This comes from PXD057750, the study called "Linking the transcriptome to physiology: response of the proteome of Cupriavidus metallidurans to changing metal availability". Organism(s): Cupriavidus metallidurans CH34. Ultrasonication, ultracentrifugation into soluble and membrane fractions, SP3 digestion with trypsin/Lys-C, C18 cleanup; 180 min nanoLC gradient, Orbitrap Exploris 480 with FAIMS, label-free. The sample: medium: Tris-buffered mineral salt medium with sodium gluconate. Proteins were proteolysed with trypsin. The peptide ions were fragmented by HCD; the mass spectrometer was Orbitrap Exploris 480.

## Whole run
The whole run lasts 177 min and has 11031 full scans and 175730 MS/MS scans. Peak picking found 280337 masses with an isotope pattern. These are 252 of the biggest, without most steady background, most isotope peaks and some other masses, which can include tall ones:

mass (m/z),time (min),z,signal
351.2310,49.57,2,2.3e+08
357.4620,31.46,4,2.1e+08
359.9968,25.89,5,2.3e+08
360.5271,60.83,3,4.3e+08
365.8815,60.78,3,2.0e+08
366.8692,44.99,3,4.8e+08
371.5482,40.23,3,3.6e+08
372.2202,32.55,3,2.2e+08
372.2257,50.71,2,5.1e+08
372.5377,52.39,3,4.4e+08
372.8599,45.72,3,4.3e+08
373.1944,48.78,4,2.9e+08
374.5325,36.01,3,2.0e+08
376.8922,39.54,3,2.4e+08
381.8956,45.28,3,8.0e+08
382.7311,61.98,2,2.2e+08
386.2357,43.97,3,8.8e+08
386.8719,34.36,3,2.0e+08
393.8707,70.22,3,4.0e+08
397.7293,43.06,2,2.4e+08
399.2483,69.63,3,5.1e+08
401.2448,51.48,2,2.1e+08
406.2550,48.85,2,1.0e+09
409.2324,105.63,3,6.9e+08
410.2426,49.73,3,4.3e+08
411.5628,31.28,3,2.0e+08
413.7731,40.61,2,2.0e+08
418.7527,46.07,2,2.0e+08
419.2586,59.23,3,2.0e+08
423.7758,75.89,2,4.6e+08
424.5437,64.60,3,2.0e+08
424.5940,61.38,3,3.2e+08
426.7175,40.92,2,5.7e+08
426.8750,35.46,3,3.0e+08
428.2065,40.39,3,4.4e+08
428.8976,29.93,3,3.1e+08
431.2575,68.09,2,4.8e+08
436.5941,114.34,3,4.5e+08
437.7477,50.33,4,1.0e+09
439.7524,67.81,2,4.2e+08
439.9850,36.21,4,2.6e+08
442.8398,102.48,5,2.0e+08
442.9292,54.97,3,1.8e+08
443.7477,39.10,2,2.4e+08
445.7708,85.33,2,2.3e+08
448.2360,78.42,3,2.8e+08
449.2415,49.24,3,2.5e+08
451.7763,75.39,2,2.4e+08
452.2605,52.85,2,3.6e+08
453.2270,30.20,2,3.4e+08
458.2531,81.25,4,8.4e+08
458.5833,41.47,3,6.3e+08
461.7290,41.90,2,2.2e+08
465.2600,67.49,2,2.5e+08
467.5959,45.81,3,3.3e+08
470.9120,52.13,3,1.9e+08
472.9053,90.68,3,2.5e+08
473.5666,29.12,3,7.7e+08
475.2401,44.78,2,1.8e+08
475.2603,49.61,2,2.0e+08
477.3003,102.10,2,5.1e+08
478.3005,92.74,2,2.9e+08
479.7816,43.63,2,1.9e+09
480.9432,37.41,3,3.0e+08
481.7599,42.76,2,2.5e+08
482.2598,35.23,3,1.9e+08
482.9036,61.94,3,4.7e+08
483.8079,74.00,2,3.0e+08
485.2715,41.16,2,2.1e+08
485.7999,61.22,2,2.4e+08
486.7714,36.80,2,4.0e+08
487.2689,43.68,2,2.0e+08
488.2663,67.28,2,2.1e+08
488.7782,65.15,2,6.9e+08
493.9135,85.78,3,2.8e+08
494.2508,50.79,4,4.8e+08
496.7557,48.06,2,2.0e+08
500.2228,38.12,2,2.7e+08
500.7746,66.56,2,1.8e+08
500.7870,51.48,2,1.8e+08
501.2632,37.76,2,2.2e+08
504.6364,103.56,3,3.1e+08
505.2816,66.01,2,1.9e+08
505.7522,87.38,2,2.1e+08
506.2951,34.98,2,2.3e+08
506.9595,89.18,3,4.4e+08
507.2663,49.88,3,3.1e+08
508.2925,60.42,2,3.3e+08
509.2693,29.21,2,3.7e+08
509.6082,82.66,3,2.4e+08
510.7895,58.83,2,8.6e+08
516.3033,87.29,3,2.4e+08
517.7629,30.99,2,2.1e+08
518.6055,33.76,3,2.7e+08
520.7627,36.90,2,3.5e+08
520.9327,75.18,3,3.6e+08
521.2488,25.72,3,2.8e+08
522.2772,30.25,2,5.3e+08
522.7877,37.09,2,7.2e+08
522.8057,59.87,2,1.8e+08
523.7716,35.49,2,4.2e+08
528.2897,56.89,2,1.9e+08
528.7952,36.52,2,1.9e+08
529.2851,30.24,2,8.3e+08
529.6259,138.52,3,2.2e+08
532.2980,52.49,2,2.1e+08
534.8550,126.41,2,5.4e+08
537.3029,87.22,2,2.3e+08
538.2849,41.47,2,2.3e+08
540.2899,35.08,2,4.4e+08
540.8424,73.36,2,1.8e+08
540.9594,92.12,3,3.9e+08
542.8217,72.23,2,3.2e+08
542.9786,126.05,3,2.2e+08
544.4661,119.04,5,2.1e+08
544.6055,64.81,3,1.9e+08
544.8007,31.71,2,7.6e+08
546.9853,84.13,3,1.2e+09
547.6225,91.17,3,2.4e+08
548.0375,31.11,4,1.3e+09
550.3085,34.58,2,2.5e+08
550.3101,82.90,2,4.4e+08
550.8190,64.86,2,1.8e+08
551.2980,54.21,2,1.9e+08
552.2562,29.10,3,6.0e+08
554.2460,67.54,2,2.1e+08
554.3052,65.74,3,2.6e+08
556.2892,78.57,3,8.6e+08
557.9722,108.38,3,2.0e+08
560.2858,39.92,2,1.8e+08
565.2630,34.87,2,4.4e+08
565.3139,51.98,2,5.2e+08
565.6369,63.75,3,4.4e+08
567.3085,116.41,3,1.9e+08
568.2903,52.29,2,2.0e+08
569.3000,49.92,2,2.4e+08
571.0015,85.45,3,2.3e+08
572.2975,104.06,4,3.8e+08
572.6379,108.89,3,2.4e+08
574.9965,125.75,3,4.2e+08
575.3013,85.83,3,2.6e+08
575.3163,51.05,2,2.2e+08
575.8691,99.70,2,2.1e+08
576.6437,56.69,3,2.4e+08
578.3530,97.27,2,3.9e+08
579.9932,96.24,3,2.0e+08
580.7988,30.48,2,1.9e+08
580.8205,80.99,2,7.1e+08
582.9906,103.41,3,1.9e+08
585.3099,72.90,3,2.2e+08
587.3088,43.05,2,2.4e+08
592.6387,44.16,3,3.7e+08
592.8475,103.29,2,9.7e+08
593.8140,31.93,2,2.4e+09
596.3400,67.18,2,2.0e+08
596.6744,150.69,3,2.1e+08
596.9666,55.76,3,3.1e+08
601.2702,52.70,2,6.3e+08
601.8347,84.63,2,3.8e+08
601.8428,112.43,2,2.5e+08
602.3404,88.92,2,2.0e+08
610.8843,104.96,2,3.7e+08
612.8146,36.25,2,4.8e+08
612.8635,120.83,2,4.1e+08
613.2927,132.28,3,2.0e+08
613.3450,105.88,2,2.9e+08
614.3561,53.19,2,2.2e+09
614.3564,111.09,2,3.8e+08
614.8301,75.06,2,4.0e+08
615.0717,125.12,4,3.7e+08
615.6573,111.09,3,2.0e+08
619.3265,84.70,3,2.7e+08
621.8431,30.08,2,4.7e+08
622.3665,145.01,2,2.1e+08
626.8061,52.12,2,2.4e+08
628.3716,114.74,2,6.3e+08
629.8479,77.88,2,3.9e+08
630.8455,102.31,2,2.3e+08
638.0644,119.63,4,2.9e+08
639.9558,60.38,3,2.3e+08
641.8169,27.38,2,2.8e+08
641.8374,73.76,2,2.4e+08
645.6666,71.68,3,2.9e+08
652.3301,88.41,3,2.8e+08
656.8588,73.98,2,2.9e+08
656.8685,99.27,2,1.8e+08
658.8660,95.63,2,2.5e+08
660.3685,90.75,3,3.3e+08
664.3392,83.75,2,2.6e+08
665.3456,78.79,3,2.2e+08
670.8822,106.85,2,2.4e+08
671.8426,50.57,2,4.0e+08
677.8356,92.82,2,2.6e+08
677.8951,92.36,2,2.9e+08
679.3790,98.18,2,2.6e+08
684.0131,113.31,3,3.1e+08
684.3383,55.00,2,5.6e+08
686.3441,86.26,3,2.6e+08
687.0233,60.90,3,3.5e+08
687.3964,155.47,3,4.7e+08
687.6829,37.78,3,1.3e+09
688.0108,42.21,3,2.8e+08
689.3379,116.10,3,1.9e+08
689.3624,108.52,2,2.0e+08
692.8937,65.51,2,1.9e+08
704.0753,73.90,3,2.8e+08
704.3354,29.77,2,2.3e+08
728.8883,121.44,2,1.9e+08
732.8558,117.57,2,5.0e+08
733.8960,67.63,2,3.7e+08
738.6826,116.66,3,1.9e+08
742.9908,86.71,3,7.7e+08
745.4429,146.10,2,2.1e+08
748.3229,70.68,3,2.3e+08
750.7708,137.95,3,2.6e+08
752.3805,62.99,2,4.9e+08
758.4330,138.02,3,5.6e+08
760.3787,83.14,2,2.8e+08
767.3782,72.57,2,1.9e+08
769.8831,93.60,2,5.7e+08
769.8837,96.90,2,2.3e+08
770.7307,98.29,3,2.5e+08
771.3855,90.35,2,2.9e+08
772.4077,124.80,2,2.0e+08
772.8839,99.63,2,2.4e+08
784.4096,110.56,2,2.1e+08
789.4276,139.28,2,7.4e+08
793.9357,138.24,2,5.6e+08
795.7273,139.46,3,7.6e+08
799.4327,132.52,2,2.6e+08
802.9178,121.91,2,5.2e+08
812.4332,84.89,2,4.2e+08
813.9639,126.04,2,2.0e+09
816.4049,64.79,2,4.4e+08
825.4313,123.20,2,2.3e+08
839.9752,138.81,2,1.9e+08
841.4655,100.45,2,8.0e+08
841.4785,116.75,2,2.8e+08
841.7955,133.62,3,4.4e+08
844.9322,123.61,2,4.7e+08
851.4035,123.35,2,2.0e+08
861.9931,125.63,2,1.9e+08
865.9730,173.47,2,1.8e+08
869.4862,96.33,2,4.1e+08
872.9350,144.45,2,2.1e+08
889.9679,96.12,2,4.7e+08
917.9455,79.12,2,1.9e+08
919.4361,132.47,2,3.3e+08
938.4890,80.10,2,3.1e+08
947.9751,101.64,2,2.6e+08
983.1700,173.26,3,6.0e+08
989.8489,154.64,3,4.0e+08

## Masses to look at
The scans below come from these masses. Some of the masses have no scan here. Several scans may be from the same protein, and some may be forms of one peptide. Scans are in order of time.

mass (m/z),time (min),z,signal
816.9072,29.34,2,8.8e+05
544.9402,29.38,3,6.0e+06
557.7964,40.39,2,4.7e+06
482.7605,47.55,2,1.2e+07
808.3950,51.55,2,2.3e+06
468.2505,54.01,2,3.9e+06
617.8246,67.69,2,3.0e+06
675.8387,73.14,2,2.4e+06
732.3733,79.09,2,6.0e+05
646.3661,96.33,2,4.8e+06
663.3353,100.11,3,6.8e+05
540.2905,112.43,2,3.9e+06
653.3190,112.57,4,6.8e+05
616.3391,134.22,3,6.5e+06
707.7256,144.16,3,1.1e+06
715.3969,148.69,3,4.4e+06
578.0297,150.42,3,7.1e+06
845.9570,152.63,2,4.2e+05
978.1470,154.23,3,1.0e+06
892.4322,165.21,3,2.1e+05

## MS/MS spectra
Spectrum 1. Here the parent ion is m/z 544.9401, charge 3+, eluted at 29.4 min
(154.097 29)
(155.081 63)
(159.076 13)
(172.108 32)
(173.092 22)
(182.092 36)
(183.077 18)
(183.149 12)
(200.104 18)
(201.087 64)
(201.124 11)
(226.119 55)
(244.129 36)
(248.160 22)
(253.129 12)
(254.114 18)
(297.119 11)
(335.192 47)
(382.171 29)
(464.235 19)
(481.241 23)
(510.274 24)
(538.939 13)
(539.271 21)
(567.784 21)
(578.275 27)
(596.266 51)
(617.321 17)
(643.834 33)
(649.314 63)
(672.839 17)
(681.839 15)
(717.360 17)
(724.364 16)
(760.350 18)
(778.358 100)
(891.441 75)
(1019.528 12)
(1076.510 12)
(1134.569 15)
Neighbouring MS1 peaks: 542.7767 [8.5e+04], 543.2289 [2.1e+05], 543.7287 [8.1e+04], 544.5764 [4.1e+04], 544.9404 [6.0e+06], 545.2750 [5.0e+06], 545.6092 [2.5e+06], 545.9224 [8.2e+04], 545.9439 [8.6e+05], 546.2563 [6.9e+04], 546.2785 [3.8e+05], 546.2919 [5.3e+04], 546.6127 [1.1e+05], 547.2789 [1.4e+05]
Annotated peaks: 172.108 = a2, 173.092 = internal AE-CO, 182.092 = b2-H2O, 183.077 = b2-NH3, 200.104 = b2, 201.087 = internal AE, 244.129 = internal DK, 248.160 = y2, 253.129 = b3-H2O, 254.114 = b3-NH3, 335.192 = y3, 382.171 = b4-H2O, 464.235 = y4, 481.241 = b5-H2O, 510.274 = y9²⁺, 538.939 = p-H2O³⁺, 539.271 = p-NH3³⁺, 567.784 = y10²⁺, 578.275 = y5, 596.266 = b6-H2O, 617.321 = y11²⁺, 649.314 = y6, 672.839 = y12-H2O²⁺, 681.839 = y12²⁺, 717.360 = y13²⁺, 724.364 = b7-H2O, 760.350 = y7-H2O, 778.358 = y7, 891.441 = y8, 1019.528 = y9, 1134.569 = y10
Proposed sequence: QAAEVDKLEANESTK
ID confidence: 99%
Also possible: none

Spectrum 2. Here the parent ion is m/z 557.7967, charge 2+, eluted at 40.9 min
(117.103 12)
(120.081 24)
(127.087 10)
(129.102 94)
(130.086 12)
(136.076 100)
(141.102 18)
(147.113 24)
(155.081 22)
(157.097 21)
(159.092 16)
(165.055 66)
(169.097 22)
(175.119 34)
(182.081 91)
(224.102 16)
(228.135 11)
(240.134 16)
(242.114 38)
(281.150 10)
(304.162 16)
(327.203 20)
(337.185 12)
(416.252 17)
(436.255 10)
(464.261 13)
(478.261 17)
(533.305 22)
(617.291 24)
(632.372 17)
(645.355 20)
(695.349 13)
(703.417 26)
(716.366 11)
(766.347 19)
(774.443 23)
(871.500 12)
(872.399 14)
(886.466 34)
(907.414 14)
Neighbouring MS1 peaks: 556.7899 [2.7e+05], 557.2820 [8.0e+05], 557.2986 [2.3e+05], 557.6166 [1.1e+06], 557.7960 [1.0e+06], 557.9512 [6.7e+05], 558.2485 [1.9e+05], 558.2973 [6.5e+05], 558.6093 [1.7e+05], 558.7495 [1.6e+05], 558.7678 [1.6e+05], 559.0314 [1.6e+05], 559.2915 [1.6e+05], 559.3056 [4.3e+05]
Annotated peaks: 175.119 = y1, 436.255 = y9²⁺, 533.305 = y5, 632.372 = y6, 703.417 = y7, 774.443 = y8, 871.500 = y9
Proposed sequence: AGDPAAVSLSAR
ID confidence: 90%
Also possible: none

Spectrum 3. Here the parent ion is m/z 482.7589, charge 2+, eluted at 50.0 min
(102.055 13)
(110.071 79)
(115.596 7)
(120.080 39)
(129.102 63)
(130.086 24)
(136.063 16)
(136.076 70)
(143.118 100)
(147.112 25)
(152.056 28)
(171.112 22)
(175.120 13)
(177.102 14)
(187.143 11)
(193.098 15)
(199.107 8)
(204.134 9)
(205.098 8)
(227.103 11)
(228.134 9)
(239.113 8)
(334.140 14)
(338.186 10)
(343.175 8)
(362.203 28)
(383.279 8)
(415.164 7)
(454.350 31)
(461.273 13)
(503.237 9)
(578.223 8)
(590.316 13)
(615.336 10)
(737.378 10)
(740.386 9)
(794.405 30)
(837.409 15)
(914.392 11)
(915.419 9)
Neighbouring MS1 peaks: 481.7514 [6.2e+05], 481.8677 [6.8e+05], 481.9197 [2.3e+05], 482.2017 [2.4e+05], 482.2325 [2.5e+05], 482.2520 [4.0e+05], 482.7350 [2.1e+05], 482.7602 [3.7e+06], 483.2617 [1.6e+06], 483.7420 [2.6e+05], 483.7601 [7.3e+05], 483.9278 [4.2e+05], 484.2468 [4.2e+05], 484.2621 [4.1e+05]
Annotated peaks: 102.055 = immonium E, 120.080 = immonium F, 129.102 = y1-H2O, 130.086 = y1-NH3, 143.118 = a2, 147.112 = y1, 171.112 = b2, 228.134 = b3, 334.140 = internal GFE, 362.203 = y3, 461.273 = y4, 590.316 = y5, 737.378 = y6, 794.405 = y7
Proposed sequence: GLGFEVSQK
ID confidence: 99%
Also possible: none

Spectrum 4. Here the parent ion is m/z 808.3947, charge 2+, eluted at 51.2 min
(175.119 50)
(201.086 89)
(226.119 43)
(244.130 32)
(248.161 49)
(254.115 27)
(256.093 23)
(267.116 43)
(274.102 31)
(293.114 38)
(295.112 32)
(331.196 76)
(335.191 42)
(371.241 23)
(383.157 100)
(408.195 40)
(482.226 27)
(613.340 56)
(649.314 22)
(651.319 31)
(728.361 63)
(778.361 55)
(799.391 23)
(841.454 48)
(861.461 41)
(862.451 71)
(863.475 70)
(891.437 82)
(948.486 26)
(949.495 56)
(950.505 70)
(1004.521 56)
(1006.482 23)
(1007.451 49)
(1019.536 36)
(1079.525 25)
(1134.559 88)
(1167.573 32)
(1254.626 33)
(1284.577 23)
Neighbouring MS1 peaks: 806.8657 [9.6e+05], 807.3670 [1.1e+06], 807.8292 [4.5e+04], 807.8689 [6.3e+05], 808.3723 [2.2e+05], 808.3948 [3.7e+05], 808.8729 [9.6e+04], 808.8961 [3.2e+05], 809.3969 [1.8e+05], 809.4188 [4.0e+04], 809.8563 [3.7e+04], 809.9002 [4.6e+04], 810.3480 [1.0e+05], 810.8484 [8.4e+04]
Compared with scan 1, the neutral mass is about 17.02 Da lighter. Shared peaks include scan 1's y2, y3, y6, y7, y8, y9 and y10.
Annotated peaks: 226.119 = a3, 248.161 = y2, 254.115 = b3, 335.191 = y3, 383.157 = b4, 482.226 = b5, 649.314 = y6, 778.361 = y7, 799.391 = p-H2O²⁺, 891.437 = y8, 1019.536 = y9, 1134.559 = y10
Proposed sequence: [-17.0265]-QAAEVDKLEANESTK
ID confidence: 99%
Also possible: none

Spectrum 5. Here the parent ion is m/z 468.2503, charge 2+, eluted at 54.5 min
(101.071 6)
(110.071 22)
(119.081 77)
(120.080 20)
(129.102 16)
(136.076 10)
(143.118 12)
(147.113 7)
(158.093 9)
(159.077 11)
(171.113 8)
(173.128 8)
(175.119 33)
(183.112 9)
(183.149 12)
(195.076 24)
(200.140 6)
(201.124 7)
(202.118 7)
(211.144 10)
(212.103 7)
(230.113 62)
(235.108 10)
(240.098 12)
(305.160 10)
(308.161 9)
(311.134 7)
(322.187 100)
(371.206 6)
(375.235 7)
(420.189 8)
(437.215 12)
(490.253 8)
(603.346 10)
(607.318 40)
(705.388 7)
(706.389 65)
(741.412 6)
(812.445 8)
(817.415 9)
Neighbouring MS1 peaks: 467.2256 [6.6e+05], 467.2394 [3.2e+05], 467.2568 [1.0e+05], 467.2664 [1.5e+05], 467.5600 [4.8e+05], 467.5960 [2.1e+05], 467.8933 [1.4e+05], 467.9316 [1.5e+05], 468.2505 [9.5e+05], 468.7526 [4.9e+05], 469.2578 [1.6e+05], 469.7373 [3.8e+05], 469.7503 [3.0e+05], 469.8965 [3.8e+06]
Annotated peaks: 101.071 = immonium Q, 120.080 = immonium F, 143.118 = internal GI-CO, 158.093 = y1-NH3, 171.113 = internal GI, 175.119 = y1, 202.118 = a2, 212.103 = b2-H2O, 230.113 = b2, 305.160 = y2-NH3, 322.187 = y2, 420.189 = y3-NH3, 437.215 = y3, 607.318 = y5, 706.389 = y6, 817.415 = y7-NH3
Proposed sequence: TQVGIDFR
ID confidence: 90%
Also possible: none

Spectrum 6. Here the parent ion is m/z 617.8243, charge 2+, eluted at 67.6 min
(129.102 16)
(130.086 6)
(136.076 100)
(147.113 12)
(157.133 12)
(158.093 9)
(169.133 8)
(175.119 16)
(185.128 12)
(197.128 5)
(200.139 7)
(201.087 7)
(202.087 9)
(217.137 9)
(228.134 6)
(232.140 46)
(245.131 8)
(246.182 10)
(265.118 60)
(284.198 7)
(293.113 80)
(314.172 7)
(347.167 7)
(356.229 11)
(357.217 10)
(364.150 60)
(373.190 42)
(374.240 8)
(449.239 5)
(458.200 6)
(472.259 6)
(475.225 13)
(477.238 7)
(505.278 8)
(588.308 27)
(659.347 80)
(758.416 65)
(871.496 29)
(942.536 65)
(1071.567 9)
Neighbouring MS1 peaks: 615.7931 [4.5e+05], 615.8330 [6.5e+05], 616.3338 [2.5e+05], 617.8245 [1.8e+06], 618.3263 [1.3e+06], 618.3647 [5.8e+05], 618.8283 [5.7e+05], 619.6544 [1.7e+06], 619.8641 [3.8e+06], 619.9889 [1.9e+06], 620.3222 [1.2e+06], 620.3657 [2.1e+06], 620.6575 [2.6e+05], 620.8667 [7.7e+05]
Annotated peaks: 136.076 = immonium Y, 157.133 = internal AL-CO, 158.093 = y1-NH3, 175.119 = y1, 185.128 = internal AL, 201.087 = internal EA, 232.140 = y2, 265.118 = a2, 284.198 = internal ALV, 293.113 = b2, 314.172 = internal EAL, 347.167 = y3, 364.150 = b3, 449.239 = a4, 458.200 = y4-NH3, 475.225 = y4, 477.238 = b4, 588.308 = y5, 659.347 = y6, 758.416 = y7, 871.496 = y8, 942.536 = y9
Proposed sequence: YEALVALQDGR
ID confidence: 99%
Also possible: none

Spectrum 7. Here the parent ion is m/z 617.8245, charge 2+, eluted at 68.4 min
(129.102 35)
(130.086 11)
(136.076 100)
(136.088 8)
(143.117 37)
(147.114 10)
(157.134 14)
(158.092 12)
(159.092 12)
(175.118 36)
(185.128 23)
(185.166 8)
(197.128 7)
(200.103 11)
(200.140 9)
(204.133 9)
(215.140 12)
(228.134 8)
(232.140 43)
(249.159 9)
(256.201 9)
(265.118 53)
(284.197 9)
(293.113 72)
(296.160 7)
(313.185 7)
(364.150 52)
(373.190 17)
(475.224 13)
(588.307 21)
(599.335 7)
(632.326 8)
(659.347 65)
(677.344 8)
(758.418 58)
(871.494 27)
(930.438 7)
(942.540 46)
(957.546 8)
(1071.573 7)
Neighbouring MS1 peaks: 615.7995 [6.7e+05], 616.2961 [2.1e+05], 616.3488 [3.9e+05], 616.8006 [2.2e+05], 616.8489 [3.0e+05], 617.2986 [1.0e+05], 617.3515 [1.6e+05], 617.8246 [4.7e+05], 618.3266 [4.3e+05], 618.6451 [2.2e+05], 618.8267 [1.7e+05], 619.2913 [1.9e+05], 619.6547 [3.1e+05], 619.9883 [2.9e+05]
Same precursor as scan 6. Recurring here: scan 6's y1, y2, y4, y5, y6, y7, y8 and y9.
Annotated peaks: 136.076 = immonium Y, 157.134 = internal AL-CO, 158.092 = y1-NH3, 175.118 = y1, 185.128 = internal AL, 232.140 = y2, 265.118 = a2, 284.197 = internal ALV, 293.113 = b2, 313.185 = internal ALQ, 364.150 = b3, 475.224 = y4, 588.307 = y5, 659.347 = y6, 758.418 = y7, 871.494 = y8, 942.540 = y9, 1071.573 = y10
Proposed sequence: YEALVALQDGR
ID confidence: 99%
Also possible: none

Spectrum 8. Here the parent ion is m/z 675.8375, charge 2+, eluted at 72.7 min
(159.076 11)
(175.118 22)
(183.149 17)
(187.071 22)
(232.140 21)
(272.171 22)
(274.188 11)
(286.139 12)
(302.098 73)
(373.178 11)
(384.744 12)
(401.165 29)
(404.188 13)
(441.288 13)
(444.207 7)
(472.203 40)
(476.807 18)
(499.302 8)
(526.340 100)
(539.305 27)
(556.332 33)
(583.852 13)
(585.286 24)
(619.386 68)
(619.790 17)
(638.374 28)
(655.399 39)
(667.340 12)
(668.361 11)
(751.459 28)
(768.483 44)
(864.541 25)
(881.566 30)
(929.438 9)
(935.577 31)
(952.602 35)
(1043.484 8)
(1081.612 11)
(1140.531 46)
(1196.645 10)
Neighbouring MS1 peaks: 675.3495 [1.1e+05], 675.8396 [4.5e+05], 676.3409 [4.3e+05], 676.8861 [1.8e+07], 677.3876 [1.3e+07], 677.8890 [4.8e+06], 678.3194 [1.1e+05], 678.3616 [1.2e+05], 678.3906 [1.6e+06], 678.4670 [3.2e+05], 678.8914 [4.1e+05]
Annotated peaks: 175.118 = y1, 183.149 = a2, 274.188 = y2, 667.340 = y5, 929.438 = y7, 1043.484 = y8, 1140.531 = y9
Proposed sequence: LPPNFDYTEVR
ID confidence: 90%
Also possible: none

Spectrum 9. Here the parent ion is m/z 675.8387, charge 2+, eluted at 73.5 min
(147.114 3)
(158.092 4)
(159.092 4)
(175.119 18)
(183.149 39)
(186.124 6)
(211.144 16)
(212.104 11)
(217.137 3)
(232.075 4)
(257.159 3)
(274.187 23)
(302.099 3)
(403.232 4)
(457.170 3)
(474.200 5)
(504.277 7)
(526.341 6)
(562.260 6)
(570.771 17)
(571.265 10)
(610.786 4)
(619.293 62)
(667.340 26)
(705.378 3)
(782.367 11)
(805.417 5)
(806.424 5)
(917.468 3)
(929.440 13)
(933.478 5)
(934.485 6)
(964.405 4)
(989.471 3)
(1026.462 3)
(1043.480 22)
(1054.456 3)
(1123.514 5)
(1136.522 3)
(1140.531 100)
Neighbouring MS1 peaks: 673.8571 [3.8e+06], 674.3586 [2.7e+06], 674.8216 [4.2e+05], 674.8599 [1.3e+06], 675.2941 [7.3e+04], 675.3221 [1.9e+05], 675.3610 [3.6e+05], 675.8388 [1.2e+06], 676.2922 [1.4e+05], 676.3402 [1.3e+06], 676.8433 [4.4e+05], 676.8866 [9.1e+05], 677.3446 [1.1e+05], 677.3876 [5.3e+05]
Same precursor as scan 8. Recurring here: scan 8's y1, y2, y5, y7, y8 and y9.
Annotated peaks: 158.092 = y1-NH3, 175.119 = y1, 183.149 = a2, 211.144 = b2, 212.104 = internal PN, 257.159 = y2-NH3, 274.187 = y2, 403.232 = y3, 474.200 = internal PNFD, 504.277 = y4, 562.260 = y9-NH3²⁺, 570.771 = y9²⁺, 610.786 = y10-NH3²⁺, 619.293 = y10²⁺, 667.340 = y5, 782.367 = y6, 929.440 = y7, 1026.462 = y8-NH3, 1043.480 = y8, 1123.514 = y9-NH3, 1140.531 = y9
Proposed sequence: LPPNFDYTEVR
ID confidence: 99%
Also possible: none

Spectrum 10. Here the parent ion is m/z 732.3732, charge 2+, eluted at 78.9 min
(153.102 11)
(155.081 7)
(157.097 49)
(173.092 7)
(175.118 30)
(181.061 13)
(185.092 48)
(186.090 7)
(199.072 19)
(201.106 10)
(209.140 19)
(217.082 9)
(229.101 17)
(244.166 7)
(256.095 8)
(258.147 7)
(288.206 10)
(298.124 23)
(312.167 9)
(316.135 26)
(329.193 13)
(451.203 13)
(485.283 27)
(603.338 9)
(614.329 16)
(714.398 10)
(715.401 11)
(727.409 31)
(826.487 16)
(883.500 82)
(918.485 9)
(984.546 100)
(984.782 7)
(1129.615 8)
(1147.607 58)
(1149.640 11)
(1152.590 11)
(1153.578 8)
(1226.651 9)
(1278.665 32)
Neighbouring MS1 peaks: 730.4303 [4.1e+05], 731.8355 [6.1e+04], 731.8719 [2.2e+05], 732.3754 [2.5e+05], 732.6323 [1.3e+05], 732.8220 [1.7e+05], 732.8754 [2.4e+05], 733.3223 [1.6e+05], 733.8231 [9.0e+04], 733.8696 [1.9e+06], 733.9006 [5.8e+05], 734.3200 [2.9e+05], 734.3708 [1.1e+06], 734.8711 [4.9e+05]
Annotated peaks: 155.081 = internal GP, 157.097 = a2, 175.118 = y1, 185.092 = b2, 201.106 = internal PM-CO, 229.101 = internal PM, 298.124 = b3-H2O, 312.167 = y3-NH3, 316.135 = b3, 329.193 = y3, 485.283 = y5, 614.329 = y6, 727.409 = y7, 826.487 = y8, 883.500 = y9, 984.546 = y10, 1147.607 = y11, 1278.665 = y12
Proposed sequence: SPMYTGVIEGVGPR with an M+1 precursor
ID confidence: 99%
Also possible: none

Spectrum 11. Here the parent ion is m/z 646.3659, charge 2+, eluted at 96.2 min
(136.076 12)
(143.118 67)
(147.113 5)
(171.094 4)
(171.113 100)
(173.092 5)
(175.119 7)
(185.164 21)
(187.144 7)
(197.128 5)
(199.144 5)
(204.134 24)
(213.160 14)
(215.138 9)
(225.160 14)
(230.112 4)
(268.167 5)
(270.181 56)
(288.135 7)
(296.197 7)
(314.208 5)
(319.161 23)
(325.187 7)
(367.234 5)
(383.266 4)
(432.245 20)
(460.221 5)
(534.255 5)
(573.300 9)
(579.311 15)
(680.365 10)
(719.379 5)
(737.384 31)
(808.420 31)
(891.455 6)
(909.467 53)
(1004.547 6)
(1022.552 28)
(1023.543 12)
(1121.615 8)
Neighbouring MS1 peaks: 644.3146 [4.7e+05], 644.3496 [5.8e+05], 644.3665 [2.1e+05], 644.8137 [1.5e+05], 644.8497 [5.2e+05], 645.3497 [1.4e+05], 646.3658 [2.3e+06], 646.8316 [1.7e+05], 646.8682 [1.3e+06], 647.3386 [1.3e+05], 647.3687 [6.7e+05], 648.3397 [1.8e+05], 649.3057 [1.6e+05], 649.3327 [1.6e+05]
Annotated peaks: 143.118 = a2, 147.113 = y1, 171.113 = b2, 173.092 = internal TA, 185.164 = internal VL-CO, 187.144 = internal LT-CO, 197.128 = internal LT-H2O, 199.144 = internal VV, 204.134 = y2, 213.160 = internal VL, 215.138 = internal LT, 230.112 = internal TAG, 270.181 = b3, 296.197 = internal VLT-H2O, 314.208 = internal VLT, 319.161 = y3, 383.266 = b4, 432.245 = y4, 579.311 = y5, 680.365 = y6, 719.379 = y7-H2O, 737.384 = y7, 808.420 = y8, 891.455 = y9-H2O, 909.467 = y9, 1004.547 = y10-H2O, 1022.552 = y10, 1121.615 = y11
Proposed sequence: AVVLTAGTFLDGK
ID confidence: 99%
Also possible: none

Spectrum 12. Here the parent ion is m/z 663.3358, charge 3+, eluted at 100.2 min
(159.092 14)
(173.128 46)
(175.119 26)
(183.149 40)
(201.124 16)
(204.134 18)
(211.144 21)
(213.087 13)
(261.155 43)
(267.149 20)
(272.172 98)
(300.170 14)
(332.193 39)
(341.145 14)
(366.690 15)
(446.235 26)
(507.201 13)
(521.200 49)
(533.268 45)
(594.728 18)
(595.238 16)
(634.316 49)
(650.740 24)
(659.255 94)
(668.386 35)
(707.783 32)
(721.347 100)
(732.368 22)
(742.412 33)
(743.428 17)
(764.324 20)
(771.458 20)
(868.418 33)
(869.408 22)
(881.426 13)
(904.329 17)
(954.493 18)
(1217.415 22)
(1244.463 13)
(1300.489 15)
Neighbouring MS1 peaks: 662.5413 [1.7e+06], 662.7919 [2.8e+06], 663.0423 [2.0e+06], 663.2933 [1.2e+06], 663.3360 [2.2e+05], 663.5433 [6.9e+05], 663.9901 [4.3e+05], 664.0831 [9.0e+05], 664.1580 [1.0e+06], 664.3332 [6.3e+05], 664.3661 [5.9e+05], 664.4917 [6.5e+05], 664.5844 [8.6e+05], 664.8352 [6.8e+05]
Annotated peaks: 175.119 = y1, 272.172 = y2, 771.458 = b7, 881.426 = y14²⁺
Proposed sequence: ILRPGYAIEYDYFDPR
ID confidence: 55%
Also possible: none

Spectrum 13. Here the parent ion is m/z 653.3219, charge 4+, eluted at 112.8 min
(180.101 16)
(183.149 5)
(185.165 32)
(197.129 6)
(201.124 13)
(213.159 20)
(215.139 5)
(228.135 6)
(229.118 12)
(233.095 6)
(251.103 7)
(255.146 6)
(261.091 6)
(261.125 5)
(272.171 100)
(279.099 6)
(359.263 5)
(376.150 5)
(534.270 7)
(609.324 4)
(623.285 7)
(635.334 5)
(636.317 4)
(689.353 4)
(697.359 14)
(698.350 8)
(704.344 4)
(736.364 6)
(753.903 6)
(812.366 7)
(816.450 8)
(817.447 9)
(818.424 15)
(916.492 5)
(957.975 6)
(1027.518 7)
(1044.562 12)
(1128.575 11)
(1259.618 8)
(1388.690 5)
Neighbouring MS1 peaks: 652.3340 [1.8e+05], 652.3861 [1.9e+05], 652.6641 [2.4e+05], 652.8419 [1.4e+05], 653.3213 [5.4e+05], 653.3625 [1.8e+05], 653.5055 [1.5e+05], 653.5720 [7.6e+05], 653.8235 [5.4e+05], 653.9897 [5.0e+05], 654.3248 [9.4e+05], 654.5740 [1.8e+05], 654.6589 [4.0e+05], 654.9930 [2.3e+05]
Annotated peaks: 255.146 = y2-NH3, 272.171 = y2, 534.270 = y4, 623.285 = b6, 697.359 = b13²⁺, 736.364 = b7, 753.903 = b14²⁺, 812.366 = y6, 818.424 = b15²⁺
Proposed sequence: GLEN[+0.9840]AHILRPGYAIEYDYFDPR
ID confidence: 80%
Also possible: none

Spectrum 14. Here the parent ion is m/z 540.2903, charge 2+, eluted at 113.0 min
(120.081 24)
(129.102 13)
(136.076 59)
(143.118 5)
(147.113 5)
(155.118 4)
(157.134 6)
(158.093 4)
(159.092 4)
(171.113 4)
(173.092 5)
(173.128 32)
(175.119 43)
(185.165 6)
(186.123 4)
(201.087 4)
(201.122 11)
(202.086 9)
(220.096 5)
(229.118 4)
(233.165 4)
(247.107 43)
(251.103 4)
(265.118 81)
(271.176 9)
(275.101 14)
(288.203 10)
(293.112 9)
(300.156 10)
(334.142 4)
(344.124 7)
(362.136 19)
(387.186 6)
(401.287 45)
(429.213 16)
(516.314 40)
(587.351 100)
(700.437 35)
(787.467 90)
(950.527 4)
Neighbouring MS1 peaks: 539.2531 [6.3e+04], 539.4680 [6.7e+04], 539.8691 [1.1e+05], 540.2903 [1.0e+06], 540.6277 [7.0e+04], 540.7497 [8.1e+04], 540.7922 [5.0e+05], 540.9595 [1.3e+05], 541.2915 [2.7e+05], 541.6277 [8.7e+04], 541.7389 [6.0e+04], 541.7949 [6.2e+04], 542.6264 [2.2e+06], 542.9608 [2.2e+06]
Annotated peaks: 136.076 = immonium Y, 158.093 = y1-NH3, 173.128 = internal SL-CO, 175.119 = y1, 201.122 = internal SL, 229.118 = internal DL, 251.103 = internal YS, 265.118 = a2, 271.176 = y2-NH3, 275.101 = b2-H2O, 288.203 = y2, 293.112 = b2, 300.156 = internal LAD, 362.136 = b3-H2O, 387.186 = internal SLAD, 401.287 = y3, 516.314 = y4, 587.351 = y5, 700.437 = y6, 787.467 = y7, 950.527 = y8
Proposed sequence: EYSLADLLR
ID confidence: 99%
Also possible: none

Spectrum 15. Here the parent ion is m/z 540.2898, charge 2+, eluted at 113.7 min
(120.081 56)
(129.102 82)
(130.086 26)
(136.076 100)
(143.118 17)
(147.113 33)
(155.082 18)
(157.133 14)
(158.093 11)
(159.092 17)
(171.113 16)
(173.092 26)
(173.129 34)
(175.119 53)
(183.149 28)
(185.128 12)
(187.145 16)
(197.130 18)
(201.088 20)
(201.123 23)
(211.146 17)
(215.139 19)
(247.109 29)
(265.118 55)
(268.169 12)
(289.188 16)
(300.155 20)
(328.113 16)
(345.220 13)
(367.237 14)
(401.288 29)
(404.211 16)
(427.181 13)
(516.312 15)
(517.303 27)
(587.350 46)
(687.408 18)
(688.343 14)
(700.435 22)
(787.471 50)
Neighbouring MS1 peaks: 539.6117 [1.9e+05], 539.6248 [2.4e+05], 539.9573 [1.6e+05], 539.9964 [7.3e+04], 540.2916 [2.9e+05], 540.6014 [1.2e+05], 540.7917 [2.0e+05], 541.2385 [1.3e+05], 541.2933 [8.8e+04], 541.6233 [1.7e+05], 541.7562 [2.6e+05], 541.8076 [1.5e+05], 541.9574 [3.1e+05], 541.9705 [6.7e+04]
Same precursor as scan 14. The peaks in common include that scan's y1, y3, y4, y5, y6 and y7.
Annotated peaks: 136.076 = immonium Y, 158.093 = y1-NH3, 175.119 = y1, 265.118 = a2, 300.155 = internal LAD, 401.288 = y3, 516.312 = y4, 587.350 = y5, 700.435 = y6, 787.471 = y7
Proposed sequence: EYSLADLLR
ID confidence: 99%
Also possible: none

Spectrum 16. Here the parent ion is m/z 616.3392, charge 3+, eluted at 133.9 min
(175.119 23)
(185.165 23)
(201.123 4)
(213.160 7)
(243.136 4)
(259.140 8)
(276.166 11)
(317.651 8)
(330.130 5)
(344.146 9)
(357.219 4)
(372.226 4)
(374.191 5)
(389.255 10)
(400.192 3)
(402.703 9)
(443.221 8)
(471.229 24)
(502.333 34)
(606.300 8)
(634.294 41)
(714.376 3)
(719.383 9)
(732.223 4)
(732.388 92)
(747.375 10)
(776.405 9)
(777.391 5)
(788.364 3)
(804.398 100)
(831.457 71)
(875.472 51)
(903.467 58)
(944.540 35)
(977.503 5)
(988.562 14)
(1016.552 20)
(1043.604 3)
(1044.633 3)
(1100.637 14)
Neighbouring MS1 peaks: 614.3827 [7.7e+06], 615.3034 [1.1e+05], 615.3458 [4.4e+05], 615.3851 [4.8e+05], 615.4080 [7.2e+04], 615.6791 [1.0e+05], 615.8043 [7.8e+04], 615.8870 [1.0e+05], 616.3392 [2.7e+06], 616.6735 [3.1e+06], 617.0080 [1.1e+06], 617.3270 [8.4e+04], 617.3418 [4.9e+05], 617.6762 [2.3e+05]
Annotated peaks: 175.119 = y1, 185.165 = internal VL-CO, 213.160 = internal VL, 259.140 = y2-NH3, 276.166 = y2, 317.651 = b5²⁺, 330.130 = internal VDD, 344.146 = internal DDL, 372.226 = y3-NH3, 374.191 = b6²⁺, 389.255 = y3, 400.192 = b3, 402.703 = b7²⁺, 471.229 = b4, 502.333 = y4, 606.300 = a5, 634.294 = b5, 714.376 = y6-H2O, 719.383 = a6, 732.388 = y6, 747.375 = b6, 776.405 = a7, 804.398 = b7, 831.457 = y7, 875.472 = a8, 903.467 = b8, 944.540 = y8, 988.562 = a9, 1016.552 = b9, 1043.604 = y9, 1100.637 = y10
Proposed sequence: RDQAYLGVLVDDLITR
ID confidence: 99%
Also possible: none

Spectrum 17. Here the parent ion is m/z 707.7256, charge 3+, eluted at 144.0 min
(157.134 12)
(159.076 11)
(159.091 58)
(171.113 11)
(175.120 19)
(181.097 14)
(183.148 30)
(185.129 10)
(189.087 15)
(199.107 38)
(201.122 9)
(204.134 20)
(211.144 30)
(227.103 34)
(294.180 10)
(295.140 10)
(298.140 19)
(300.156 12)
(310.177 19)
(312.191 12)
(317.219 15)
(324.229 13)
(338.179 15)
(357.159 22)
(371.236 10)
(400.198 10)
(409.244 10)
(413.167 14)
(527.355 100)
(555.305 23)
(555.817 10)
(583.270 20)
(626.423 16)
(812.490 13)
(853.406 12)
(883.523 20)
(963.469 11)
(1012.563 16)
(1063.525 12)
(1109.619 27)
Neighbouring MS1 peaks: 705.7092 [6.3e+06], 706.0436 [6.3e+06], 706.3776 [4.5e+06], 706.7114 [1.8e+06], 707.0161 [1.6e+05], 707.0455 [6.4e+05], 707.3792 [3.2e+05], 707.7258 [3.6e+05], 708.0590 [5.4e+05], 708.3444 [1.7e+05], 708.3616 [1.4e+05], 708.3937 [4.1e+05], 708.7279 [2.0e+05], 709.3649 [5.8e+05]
Annotated peaks: 159.091 = immonium W, 171.113 = internal AV, 181.097 = internal PT-H2O, 183.148 = internal LP-CO, 189.087 = b2, 199.107 = internal PT, 204.134 = y2, 211.144 = internal LP, 227.103 = internal PE, 294.180 = internal PTL-H2O, 298.140 = internal PEA, 312.191 = internal PTL, 317.219 = y3, 324.229 = internal LLP, 357.159 = b3-H2O, 400.198 = internal WVN, 413.167 = internal PEAD, 527.355 = y5, 583.270 = internal PEADAV, 626.423 = y6, 812.490 = y8, 883.523 = y9
Proposed sequence: STWVNPTLLPEADAVPLLGK
ID confidence: 90%
Also possible: none

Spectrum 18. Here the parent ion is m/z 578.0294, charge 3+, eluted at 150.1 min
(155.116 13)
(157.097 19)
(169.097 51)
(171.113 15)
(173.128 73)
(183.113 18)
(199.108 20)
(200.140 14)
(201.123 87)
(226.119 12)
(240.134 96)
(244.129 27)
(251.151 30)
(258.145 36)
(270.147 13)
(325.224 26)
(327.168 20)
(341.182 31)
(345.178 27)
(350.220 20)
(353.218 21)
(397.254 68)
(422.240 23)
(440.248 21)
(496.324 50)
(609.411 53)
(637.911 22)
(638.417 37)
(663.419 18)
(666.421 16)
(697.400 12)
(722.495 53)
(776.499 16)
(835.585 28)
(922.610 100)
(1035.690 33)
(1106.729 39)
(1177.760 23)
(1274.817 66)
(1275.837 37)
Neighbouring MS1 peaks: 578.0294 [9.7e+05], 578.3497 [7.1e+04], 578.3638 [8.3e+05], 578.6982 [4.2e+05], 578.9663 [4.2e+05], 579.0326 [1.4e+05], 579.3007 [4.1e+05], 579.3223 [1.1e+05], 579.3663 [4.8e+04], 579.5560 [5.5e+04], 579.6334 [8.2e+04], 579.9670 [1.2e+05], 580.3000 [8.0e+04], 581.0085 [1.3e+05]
Annotated peaks: 157.097 = internal GV, 169.097 = internal PA, 171.113 = internal TP-CO, 173.128 = a2, 183.113 = b2-H2O, 199.108 = internal TP, 201.123 = b2, 226.119 = internal SGV-H2O, 240.134 = b3-H2O, 244.129 = internal SGV, 251.151 = internal HL, 258.145 = b3, 270.147 = internal TPA, 341.182 = internal TPAA, 345.178 = internal SGVT, 350.220 = internal LVH, 353.218 = internal PAAI, 397.254 = y3, 440.248 = b5-H2O, 496.324 = y4, 609.411 = y5, 637.911 = y12²⁺, 722.495 = y6, 835.585 = y7, 922.610 = y8, 1035.690 = y9, 1106.729 = y10, 1177.760 = y11, 1274.817 = y12
Proposed sequence: ISGVTPAAISLLLVHLK
ID confidence: 99%
Also possible: none

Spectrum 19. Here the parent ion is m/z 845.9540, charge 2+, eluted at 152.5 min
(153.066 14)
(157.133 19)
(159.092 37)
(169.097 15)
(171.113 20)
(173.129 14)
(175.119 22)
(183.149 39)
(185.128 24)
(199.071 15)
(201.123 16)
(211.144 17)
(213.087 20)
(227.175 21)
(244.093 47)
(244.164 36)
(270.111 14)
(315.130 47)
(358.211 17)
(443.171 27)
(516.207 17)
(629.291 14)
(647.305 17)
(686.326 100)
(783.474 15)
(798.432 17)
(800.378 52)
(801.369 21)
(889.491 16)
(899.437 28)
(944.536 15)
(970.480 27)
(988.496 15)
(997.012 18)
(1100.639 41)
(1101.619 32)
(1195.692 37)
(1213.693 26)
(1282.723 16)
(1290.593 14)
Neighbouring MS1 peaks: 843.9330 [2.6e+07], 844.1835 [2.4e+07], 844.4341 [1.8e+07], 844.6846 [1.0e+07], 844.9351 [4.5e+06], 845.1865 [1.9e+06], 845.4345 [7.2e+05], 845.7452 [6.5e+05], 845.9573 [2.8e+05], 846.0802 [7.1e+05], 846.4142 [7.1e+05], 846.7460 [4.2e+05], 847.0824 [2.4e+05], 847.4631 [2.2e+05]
Relative to scan 16, the neutral mass is about 156.10 Da lighter. Shared peaks include that scan's y1, y8 and y10. Moved by the same mass: scan 16's b3 to 244.093 (b2 here), b4 to 315.130 (b3 here).
Annotated peaks: 175.119 = y1, 244.093 = b2, 315.130 = b3, 944.536 = y8, 1100.639 = y10, 1195.692 = y11-H2O
Proposed sequence: DQAYLGVLVDDLITR
ID confidence: 65%
Also possible: none
Likely co-fragmented peptide: AAPDGYTIGISTVSTMAVNPAC[+57.0215]NPK (3+, m/z 845.75): 244.164 = y2, 358.211 = y3, 686.326 = y6, 899.437 = y8, 970.480 = y9

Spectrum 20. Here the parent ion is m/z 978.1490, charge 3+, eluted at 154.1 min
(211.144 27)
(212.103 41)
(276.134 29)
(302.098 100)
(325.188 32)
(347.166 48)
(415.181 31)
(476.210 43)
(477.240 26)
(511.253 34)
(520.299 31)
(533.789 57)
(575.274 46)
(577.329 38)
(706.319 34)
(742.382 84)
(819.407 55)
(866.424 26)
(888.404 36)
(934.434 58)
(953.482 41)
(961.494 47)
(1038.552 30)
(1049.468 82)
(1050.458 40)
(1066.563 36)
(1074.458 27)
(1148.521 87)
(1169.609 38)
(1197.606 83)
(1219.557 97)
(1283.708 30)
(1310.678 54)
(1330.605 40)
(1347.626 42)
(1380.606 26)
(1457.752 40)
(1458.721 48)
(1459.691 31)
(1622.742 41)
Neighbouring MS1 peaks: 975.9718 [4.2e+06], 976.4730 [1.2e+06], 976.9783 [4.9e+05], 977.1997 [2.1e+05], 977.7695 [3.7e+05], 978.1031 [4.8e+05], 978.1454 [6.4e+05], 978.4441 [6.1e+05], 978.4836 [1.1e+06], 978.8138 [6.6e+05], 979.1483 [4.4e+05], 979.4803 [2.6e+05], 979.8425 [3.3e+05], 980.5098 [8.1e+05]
Annotated peaks: 212.103 = internal PN, 276.134 = internal FQ, 325.188 = internal PNL, 347.166 = y3, 476.210 = y4, 477.240 = b8²⁺, 533.789 = b9²⁺, 575.274 = y5, 706.319 = y6, 742.382 = b6, 819.407 = y7, 934.434 = y8, 953.482 = b8, 1049.468 = y9, 1066.563 = b9, 1148.521 = y10, 1169.609 = a10, 1197.606 = b10, 1219.557 = y11, 1310.678 = b11, 1330.605 = y12-NH3, 1347.626 = y12, 1457.752 = b12, 1622.742 = y14
Proposed sequence: TRLENQPNLMLFQQAVDDLMVEGDR
ID confidence: 99%
Also possible: none
Likely co-fragmented peptide: DADLLAAVADFEGTYAAYADHQSTMER (3+, m/z 977.78): 302.098 = b3, 415.181 = b4, 888.404 = y7, 1074.458 = y9

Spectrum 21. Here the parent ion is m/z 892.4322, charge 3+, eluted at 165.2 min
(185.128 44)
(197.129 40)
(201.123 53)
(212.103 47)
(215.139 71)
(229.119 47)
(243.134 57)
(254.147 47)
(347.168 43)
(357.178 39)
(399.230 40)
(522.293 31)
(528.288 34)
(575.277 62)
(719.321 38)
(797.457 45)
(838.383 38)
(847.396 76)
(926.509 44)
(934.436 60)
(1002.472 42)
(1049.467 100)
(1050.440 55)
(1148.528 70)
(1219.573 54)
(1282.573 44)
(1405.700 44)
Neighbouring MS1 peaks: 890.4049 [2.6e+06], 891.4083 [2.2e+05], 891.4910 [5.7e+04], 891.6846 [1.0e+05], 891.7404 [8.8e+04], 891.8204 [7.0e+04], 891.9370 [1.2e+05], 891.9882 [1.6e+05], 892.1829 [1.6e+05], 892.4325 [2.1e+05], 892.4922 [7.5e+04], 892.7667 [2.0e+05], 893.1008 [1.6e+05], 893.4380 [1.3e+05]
Against scan 20, this peptide measures about 257.15 Da lighter. Recurring here: scan 20's y3, y5, y8, y9, y10 and y11.
Annotated peaks: 201.123 = internal DL-CO, 212.103 = internal PN, 215.139 = a2, 229.119 = internal DL, 243.134 = b2, 347.168 = y3, 357.178 = b3, 575.277 = y5, 934.436 = y8, 1049.467 = y9, 1148.528 = y10, 1219.573 = y11
Proposed sequence: LENQPNLMLFQQAVDDLMVEGDR
ID confidence: 90%
Also possible: none

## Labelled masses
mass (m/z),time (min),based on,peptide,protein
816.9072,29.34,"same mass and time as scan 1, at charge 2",QAAEVDKLEANESTK,mnmG
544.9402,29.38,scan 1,QAAEVDKLEANESTK,mnmG
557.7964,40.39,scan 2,AGDPAAVSLSAR,mnmG
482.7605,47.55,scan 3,GLGFEVSQK,mnmG
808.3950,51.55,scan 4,[-17.0265]-QAAEVDKLEANESTK,mnmG
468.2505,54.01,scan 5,TQVGIDFR,mnmG
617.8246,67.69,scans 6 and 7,YEALVALQDGR,mnmG
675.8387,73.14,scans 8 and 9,LPPNFDYTEVR,mnmG
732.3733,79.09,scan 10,SPMYTGVIEGVGPR with an M+1 precursor,mnmG
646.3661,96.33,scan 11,AVVLTAGTFLDGK,mnmG
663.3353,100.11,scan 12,ILRPGYAIEYDYFDPR (uncertain),"mnmG, if the peptide is right"
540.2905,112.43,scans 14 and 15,EYSLADLLR,mnmG
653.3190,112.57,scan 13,GLEN[+0.9840]AHILRPGYAIEYDYFDPR (uncertain),"mnmG, if the peptide is right"
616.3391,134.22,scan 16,RDQAYLGVLVDDLITR,mnmG
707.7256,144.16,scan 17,STWVNPTLLPEADAVPLLGK,mnmG
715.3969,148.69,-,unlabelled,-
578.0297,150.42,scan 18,ISGVTPAAISLLLVHLK,mnmG
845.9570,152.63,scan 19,DQAYLGVLVDDLITR (uncertain),"mnmG, if the peptide is right"
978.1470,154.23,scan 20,TRLENQPNLMLFQQAVDDLMVEGDR,mnmG
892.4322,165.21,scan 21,LENQPNLMLFQQAVDDLMVEGDR,mnmG

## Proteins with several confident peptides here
- Scans 1, 2, 3, 4, 5, 6, 7, 8, 9, 10, 11, 14, 15, 16, 17, 18, 20 and 21: 14 peptides of tRNA uridine 5-carboxymethylaminomethyl modification enzyme MnmG (mnmG, Q1LHJ8). These scans cover residues 110-134, 140-147, 150-162, 175-186, 263-276, 406-421, 483-502, 507-515, 521-531, 565-599 and 614-630 of its 654 residues. Scans 12, 13 and 19 may belong here too.